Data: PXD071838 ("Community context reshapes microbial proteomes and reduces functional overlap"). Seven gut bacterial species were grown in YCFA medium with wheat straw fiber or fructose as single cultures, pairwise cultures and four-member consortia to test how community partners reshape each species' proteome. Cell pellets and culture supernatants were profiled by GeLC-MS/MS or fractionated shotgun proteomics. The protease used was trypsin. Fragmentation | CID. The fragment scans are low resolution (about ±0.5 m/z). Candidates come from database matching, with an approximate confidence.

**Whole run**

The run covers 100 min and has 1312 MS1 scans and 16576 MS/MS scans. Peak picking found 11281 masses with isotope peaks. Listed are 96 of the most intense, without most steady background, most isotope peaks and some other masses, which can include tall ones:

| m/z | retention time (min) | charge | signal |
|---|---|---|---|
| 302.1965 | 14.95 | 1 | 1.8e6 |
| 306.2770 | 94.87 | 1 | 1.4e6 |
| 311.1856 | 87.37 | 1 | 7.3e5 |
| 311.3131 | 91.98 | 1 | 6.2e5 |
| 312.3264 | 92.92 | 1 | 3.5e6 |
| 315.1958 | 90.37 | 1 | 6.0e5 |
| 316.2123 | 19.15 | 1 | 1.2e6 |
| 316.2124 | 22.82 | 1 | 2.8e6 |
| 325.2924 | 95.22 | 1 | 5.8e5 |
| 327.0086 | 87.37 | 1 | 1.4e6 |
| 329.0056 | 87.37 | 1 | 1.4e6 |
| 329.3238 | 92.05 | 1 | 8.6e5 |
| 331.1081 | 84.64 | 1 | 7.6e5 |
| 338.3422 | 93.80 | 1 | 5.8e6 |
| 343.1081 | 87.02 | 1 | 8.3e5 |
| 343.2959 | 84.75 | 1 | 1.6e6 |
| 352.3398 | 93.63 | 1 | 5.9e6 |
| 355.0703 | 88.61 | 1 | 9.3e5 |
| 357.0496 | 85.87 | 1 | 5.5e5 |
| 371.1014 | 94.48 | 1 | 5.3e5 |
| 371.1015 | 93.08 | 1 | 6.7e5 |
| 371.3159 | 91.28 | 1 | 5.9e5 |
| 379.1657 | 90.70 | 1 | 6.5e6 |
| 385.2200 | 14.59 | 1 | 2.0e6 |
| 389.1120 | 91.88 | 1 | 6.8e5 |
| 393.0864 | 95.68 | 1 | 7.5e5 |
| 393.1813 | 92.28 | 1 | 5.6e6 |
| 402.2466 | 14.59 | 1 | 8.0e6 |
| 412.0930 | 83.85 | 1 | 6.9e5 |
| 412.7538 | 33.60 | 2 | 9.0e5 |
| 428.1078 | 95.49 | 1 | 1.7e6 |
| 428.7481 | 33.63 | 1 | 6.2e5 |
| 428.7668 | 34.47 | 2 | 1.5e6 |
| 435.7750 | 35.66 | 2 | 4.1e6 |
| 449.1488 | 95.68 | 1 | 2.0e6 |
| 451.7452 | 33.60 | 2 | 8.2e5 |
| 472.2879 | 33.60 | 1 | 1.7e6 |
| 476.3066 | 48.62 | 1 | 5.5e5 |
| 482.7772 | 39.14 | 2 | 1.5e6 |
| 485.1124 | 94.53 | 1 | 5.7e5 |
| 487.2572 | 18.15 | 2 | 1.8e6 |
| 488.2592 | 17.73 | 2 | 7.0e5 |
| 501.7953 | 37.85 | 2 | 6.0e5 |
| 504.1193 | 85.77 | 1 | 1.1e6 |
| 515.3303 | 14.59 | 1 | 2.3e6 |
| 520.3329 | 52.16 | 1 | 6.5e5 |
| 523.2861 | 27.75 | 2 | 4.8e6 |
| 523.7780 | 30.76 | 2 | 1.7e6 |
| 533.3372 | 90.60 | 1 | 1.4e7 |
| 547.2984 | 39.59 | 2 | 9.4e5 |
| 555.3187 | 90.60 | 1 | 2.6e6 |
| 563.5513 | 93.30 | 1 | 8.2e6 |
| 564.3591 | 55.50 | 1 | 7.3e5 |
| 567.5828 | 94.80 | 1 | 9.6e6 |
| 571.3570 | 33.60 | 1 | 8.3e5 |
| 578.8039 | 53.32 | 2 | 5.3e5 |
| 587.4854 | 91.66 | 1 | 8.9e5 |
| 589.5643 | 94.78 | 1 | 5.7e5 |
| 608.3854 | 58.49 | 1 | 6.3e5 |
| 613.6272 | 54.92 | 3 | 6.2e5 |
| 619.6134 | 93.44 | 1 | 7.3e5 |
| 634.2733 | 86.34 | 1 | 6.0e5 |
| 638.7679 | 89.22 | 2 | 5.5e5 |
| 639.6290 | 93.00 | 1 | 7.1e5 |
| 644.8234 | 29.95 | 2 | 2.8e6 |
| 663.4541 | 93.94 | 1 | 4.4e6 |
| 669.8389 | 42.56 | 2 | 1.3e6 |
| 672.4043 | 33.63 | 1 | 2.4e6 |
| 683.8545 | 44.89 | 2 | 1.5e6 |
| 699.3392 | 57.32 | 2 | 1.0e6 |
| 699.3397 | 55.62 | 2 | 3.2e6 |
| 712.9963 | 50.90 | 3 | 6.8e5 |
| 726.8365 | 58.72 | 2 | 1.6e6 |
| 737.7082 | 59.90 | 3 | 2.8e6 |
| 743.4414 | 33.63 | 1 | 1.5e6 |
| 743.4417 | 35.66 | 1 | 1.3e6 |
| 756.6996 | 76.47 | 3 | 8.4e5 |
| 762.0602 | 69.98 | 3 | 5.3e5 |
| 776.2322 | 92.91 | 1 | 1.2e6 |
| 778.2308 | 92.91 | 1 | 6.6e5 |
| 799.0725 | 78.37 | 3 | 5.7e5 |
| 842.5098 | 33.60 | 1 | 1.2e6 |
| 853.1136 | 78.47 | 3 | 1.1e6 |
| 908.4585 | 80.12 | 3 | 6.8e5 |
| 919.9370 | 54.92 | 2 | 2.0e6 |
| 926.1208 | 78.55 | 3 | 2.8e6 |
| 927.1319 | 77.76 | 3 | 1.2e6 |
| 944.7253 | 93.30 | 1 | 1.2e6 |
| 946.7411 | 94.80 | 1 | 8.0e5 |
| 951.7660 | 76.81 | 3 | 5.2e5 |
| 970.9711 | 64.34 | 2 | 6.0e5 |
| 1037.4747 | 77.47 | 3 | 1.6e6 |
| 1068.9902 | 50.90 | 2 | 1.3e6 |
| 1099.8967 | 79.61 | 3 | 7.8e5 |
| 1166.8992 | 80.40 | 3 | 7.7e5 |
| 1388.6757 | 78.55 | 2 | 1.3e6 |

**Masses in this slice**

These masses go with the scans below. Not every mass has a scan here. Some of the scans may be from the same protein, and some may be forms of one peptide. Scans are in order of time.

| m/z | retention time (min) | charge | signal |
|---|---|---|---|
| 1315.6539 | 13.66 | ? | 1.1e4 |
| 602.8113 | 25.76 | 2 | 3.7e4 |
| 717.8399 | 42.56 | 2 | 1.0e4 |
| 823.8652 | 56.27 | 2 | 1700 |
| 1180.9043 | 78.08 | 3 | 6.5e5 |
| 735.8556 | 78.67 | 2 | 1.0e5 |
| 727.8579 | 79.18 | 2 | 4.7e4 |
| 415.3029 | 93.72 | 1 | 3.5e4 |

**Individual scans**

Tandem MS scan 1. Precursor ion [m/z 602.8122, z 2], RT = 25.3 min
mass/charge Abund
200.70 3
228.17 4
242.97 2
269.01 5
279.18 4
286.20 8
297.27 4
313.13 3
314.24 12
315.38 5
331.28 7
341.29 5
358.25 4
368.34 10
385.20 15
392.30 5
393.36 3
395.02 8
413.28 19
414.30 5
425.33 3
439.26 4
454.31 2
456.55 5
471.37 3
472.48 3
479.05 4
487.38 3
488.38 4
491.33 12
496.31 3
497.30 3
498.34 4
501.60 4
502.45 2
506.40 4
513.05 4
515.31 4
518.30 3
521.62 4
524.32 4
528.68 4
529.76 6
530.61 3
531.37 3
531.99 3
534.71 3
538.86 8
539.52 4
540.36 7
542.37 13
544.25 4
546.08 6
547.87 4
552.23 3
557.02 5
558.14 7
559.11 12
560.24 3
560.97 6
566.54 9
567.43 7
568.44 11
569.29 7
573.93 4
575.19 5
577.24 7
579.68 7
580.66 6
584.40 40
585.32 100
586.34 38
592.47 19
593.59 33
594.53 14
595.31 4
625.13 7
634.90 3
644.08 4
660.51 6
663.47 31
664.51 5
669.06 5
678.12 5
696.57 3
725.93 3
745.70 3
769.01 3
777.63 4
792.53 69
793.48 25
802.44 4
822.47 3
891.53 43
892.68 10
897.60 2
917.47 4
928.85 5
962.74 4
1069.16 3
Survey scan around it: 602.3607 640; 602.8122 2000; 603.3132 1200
ID: AGGGAVEATVTGSK (0.99)
Protein: Nucleoid-associated protein SAMN02745229_02096 (SAMN02745229_02096, A0A1M5Z9F3, Butyrivibrio fibrisolvens)
Annotated peaks: y4 at 392.30, y5 at 491.33, y6 at 592.47, y7 at 663.47, y8 at 792.53, y9 at 891.53, b5 at 314.24, b6 at 413.28, b7 at 542.37, b7-H2O at 524.32, a5 at 286.20, a6 at 385.20, prec-H2O++ at 593.59, b6 isotope at 414.30, y7 isotope at 664.51, y8 isotope at 793.48, y9 isotope at 892.68

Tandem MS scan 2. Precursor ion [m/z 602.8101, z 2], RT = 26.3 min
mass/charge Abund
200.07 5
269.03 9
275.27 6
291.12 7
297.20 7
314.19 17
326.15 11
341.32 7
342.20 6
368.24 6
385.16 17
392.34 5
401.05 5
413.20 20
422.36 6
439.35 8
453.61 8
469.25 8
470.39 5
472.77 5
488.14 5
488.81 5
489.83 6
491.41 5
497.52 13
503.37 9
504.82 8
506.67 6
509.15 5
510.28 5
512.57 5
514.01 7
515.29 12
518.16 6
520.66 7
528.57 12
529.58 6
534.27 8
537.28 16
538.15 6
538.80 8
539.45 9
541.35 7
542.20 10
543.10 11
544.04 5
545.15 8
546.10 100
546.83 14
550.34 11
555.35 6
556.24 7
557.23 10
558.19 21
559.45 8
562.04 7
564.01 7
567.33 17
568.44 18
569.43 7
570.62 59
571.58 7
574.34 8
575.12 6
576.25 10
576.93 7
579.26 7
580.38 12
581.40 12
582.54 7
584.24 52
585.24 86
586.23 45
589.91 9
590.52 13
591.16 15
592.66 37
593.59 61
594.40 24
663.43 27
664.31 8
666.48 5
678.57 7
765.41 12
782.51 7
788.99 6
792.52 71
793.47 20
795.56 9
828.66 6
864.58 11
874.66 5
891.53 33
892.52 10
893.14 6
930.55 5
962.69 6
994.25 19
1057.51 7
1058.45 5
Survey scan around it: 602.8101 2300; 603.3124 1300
Same precursor as scan 1. Shared peaks include that scan's b5, b6, b7, y4, y5, y7, y8 and y9.
ID: AGGGAVEATVTGSK (0.99)
Protein: Nucleoid-associated protein SAMN02745229_02096 (SAMN02745229_02096, A0A1M5Z9F3, Butyrivibrio fibrisolvens)
Annotated peaks: y3 at 291.12, y4 at 392.34, y5 at 491.41, y7 at 663.43, y8 at 792.52, y9 at 891.53, y12++ at 538.80, y13++ at 567.33, b5 at 314.19, b6 at 413.20, b7 at 542.20, y6-H2O at 574.34, prec-H2O++ at 593.59, y7 isotope at 664.31, y8 isotope at 793.47, y9 isotope at 892.52

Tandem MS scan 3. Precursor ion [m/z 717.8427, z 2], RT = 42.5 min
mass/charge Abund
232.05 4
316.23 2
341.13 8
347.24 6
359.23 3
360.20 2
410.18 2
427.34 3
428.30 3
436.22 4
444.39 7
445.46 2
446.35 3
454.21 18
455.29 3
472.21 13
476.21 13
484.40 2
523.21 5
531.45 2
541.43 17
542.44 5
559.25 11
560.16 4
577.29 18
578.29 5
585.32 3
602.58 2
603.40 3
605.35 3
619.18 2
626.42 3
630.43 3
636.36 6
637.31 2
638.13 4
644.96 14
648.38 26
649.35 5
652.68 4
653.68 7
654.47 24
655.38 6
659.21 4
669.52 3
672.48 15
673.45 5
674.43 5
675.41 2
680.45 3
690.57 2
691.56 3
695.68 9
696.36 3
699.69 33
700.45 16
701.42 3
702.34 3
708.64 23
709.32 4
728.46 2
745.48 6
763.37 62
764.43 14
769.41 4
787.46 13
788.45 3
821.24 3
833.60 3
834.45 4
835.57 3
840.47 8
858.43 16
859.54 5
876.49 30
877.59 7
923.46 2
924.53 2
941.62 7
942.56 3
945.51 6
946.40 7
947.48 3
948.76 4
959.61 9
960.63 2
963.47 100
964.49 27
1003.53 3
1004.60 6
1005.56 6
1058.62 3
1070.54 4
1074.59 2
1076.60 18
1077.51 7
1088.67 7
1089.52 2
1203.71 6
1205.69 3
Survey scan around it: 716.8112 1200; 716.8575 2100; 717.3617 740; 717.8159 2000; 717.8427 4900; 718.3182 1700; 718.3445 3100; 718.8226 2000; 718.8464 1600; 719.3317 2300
ID: GATEISLDATEDGR (0.90)
Protein: Ribosomal protein S18 acetylase RimI (SAMN02745229_02401, A0A1M5ZLV9, Butyrivibrio fibrisolvens)
Annotated peaks: y3 at 347.24, y4 at 476.21, y5 at 577.29, y6 at 648.38, y7 at 763.37, y8 at 876.49, y9 at 963.47, y10 at 1076.60, y11 at 1205.69, b4 at 359.23, b5 at 472.21, b7 at 672.48, b8 at 787.46, b9 at 858.43, b10 at 959.61, b11 at 1088.67, b12 at 1203.71, y9-H2O at 945.51, y9-NH3 at 946.40, y10-H2O at 1058.62, y12-H2O++ at 644.96, b4-H2O at 341.13, b5-H2O at 454.21, b6-H2O at 541.43, b8-H2O at 769.41, b9-H2O at 840.47, b11-H2O at 1070.54, b6 or y5-H2O at 559.25, prec-H2O++ at 708.64, b6-H2O isotope at 542.44, y5 isotope at 578.29, y6 isotope at 649.35, b7 isotope at 673.45, y7 isotope at 764.43, b8 isotope at 788.45, b9 isotope at 859.54, y8 isotope at 877.59, y9-NH3 isotope at 947.48, b10 isotope at 960.63, y9 isotope at 964.49, y10 isotope at 1077.51, b11 isotope at 1089.52

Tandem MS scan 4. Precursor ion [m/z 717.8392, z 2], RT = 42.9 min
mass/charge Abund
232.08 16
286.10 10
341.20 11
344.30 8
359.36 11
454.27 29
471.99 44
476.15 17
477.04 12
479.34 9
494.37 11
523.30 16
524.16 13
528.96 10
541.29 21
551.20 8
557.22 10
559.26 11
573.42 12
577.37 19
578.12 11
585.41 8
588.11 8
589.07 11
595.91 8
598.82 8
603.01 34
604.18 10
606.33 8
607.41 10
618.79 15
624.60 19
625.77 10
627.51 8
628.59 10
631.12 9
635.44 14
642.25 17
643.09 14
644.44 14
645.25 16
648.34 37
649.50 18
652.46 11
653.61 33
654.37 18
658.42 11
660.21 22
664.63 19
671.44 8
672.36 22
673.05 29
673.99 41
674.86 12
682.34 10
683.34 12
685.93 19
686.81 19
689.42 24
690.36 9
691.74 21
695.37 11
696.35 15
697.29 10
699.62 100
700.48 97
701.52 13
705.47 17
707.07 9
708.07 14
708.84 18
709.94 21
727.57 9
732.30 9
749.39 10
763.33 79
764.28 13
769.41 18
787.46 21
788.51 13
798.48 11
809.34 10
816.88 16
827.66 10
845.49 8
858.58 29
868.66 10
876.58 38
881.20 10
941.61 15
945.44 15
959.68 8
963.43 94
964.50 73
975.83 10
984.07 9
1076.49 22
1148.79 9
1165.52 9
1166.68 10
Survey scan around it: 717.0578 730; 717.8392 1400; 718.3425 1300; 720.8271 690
The same precursor as scan 3 and at about the same time. Recurring here: that scan's b9, y4, y5, y6, y7, y8, y9 and y10.
ID: GATEISLDATEDGR (0.99)
Protein: Ribosomal protein S18 acetylase RimI (SAMN02745229_02401, A0A1M5ZLV9, Butyrivibrio fibrisolvens)
Annotated peaks: y2 at 232.08, y4 at 476.15, y5 at 577.37, y6 at 648.34, y7 at 763.33, y8 at 876.58, y9 at 963.43, y10 at 1076.49, y12++ at 653.61, b4 at 359.36, b5 at 471.99, b6 at 559.26, b7 at 672.36, b8 at 787.46, b9 at 858.58, b4-H2O at 341.20, b5-H2O at 454.27, b6-H2O at 541.29, b8-H2O at 769.41, prec-H2O++ at 708.84, y6 isotope at 649.50, y7 isotope at 764.28, b8 isotope at 788.51, y9 isotope at 964.50

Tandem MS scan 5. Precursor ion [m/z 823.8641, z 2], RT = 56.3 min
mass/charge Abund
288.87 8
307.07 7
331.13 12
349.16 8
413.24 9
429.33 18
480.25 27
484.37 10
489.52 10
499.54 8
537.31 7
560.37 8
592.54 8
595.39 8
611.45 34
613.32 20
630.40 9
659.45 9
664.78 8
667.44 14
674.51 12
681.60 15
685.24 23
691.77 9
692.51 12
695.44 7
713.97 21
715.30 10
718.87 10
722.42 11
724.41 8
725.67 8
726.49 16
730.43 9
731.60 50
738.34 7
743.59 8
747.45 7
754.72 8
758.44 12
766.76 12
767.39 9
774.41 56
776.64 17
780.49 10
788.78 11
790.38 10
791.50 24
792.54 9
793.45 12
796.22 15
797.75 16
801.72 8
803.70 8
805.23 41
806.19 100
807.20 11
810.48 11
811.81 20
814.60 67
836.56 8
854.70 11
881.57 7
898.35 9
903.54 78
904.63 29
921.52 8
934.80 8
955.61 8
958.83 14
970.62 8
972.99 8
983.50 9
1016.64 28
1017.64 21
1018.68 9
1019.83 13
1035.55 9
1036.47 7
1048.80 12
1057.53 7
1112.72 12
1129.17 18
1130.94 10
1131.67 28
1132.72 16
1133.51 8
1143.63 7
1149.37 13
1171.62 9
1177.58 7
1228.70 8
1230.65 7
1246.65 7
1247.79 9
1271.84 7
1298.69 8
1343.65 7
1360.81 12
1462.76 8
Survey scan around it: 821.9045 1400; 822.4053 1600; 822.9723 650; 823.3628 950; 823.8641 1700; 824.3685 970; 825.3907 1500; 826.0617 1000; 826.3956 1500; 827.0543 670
ID: IATNDDIEYMMSSR at M+1 (0.99)
Protein: Ribosomal protein S18 acetylase RimI (SAMN02745229_02401, A0A1M5ZLV9, Butyrivibrio fibrisolvens)
Annotated peaks: y4 at 480.25, y5 at 611.45, y6 at 774.41, y7 at 903.54, y8 at 1016.64, y9 at 1131.67, y10 at 1246.65, y11 at 1360.81, y12++ at 731.60, b6 at 630.40, b7 at 743.59, b9 at 1035.55, y10-H2O at 1228.70, y11-NH3 at 1343.65, b6-NH3 at 613.32, b7-NH3 at 726.49, prec-H2O++ at 814.60, y7 isotope at 904.63, b9 isotope at 1036.47, y9 isotope at 1132.72

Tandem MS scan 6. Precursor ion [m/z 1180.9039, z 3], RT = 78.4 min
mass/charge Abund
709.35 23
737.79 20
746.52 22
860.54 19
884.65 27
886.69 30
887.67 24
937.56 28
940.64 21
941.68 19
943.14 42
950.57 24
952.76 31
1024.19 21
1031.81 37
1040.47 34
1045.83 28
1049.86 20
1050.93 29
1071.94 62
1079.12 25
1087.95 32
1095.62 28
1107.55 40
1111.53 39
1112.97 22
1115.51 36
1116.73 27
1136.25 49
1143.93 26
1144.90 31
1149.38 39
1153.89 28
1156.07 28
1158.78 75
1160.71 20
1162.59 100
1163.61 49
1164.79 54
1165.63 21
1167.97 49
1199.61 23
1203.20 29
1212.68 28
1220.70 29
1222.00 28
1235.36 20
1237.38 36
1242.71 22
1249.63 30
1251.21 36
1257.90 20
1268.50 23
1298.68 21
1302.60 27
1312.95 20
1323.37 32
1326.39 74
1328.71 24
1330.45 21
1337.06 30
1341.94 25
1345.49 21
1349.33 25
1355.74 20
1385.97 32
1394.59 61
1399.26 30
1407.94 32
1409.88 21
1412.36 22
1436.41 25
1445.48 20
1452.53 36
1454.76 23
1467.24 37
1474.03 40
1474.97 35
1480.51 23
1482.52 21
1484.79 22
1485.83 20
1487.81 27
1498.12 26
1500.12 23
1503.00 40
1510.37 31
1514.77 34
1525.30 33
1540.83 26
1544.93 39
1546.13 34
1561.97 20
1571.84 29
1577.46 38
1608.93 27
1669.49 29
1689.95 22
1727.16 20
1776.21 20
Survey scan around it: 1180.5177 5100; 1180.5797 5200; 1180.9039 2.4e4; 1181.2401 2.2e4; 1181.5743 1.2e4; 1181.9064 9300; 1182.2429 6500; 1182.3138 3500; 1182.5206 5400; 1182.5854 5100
ID: unidentified

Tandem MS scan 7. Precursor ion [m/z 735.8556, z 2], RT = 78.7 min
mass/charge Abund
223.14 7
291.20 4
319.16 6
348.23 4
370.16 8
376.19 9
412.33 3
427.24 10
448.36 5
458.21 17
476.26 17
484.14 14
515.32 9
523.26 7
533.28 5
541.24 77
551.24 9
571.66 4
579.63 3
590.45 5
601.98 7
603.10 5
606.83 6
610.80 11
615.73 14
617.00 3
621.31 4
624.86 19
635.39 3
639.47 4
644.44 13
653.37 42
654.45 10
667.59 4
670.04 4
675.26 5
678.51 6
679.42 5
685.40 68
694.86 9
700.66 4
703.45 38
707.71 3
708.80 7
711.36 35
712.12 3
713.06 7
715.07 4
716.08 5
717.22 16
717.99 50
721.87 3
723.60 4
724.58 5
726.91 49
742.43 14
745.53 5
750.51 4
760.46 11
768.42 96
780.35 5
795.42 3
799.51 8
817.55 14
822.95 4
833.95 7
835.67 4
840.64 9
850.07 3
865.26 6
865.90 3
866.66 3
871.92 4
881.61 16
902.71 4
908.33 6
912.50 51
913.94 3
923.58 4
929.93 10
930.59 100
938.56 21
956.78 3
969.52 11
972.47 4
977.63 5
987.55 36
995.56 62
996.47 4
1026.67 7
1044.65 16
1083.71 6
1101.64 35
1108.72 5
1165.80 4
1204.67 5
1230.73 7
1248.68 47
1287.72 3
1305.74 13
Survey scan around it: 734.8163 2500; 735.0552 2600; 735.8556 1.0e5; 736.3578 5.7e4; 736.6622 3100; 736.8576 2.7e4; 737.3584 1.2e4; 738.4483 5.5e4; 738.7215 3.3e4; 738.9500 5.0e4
ID: M[Oxidation]TGGLGGLGGLGGGFGF (0.99)
Protein: Nucleoid-associated protein SAMN02745229_02096 (SAMN02745229_02096, A0A1M5Z9F3, Butyrivibrio fibrisolvens)
Annotated peaks: y2 at 223.14, y3 at 370.16, y4 at 427.24, y5 at 484.14, y6 at 541.24, y8 at 711.36, y9 at 768.42, y10 at 881.61, y11 at 938.56, y12 at 995.56, y13 at 1108.72, y14 at 1165.80, b5 at 476.26, b6 at 533.28, b7 at 590.45, b8 at 703.45, b9 at 760.46, b10 at 817.55, b11 at 930.59, b12 at 987.55, b13 at 1044.65, b14 at 1101.64, b15 at 1248.68, b16 at 1305.74, y6-H2O at 523.26, y15-H2O at 1204.67, b5-H2O at 458.21, b6-H2O at 515.32, b8-H2O at 685.40, b9-H2O at 742.43, b10-H2O at 799.51, b11-H2O at 912.50, b12-H2O at 969.52, b13-H2O at 1026.67, b15-H2O at 1230.73, b16-H2O at 1287.72, a5 at 448.36, prec-H2O++ at 726.91, y12 isotope at 996.47

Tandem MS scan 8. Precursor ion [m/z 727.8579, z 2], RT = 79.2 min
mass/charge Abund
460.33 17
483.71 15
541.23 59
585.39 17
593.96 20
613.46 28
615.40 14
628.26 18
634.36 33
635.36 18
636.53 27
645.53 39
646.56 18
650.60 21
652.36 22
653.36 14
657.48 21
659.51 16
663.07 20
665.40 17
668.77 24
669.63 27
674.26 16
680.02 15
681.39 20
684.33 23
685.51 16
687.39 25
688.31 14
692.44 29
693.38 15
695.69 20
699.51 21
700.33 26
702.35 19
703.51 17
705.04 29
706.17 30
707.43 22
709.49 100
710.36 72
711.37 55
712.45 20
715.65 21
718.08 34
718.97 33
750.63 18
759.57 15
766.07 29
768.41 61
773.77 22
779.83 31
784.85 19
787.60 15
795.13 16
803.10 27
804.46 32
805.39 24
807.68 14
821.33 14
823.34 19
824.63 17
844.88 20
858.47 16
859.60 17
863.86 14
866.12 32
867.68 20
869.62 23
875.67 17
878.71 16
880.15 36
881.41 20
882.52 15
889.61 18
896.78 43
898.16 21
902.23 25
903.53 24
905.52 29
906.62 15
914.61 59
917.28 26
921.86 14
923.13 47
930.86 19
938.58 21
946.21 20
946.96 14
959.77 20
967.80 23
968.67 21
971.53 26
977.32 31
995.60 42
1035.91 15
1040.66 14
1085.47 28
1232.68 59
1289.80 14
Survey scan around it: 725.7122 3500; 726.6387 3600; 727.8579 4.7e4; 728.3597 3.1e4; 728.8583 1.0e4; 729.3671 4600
Against scan 7, the neutral mass is about 16.00 Da lighter. Recurring here: that scan's y6, y8, y9, y10, y11 and y12. Shifted by that mass: that scan's b5 to 460.33, b8 to 687.39, b11 to 914.61, b12 to 971.53, b15 to 1232.68.
ID: MTGGLGGLGGLGGGFGF (0.99)
Protein: Nucleoid-associated protein SAMN02745229_02096 (SAMN02745229_02096, A0A1M5Z9F3, Butyrivibrio fibrisolvens)
Annotated peaks: y6 at 541.23, y8 at 711.37, y9 at 768.41, y10 at 881.41, y11 at 938.58, y12 at 995.60, b5 at 460.33, b8 at 687.39, b11 at 914.61, b12 at 971.53, b15 at 1232.68, b8 isotope at 688.31, y8 isotope at 712.45, y10 isotope at 882.52

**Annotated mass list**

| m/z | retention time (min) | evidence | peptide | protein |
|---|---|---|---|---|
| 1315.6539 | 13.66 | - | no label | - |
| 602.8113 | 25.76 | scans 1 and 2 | AGGGAVEATVTGSK | Nucleoid-associated protein SAMN02745229_02096 (A0A1M5Z9F3) |
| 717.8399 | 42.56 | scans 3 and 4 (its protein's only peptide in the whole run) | GATEISLDATEDGR | Ribosomal protein S18 acetylase RimI (A0A1M5ZLV9) (rests on one peptide) |
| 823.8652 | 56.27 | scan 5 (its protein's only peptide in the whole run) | IATNDDIEYMMSSR at M+1 | Ribosomal protein S18 acetylase RimI (A0A1M5ZLV9) (rests on one peptide) |
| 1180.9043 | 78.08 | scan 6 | no label | - |
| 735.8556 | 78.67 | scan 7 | M[Oxidation]TGGLGGLGGLGGGFGF | Nucleoid-associated protein SAMN02745229_02096 (A0A1M5Z9F3) |
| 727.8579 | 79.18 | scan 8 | MTGGLGGLGGLGGGFGF | Nucleoid-associated protein SAMN02745229_02096 (A0A1M5Z9F3) |
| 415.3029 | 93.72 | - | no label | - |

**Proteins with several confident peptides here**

- Scans 1, 2, 7 and 8: 2 peptides of Nucleoid-associated protein SAMN02745229_02096 (SAMN02745229_02096, A0A1M5Z9F3, Butyrivibrio fibrisolvens). These scans cover residues 45-58 and 104-120 of its 120 residues.
- Scans 3, 4 and 5: 2 peptides of Ribosomal protein S18 acetylase RimI (SAMN02745229_02401, A0A1M5ZLV9, Butyrivibrio fibrisolvens). These scans cover residues 5-18 and 117-130 of its 149 residues.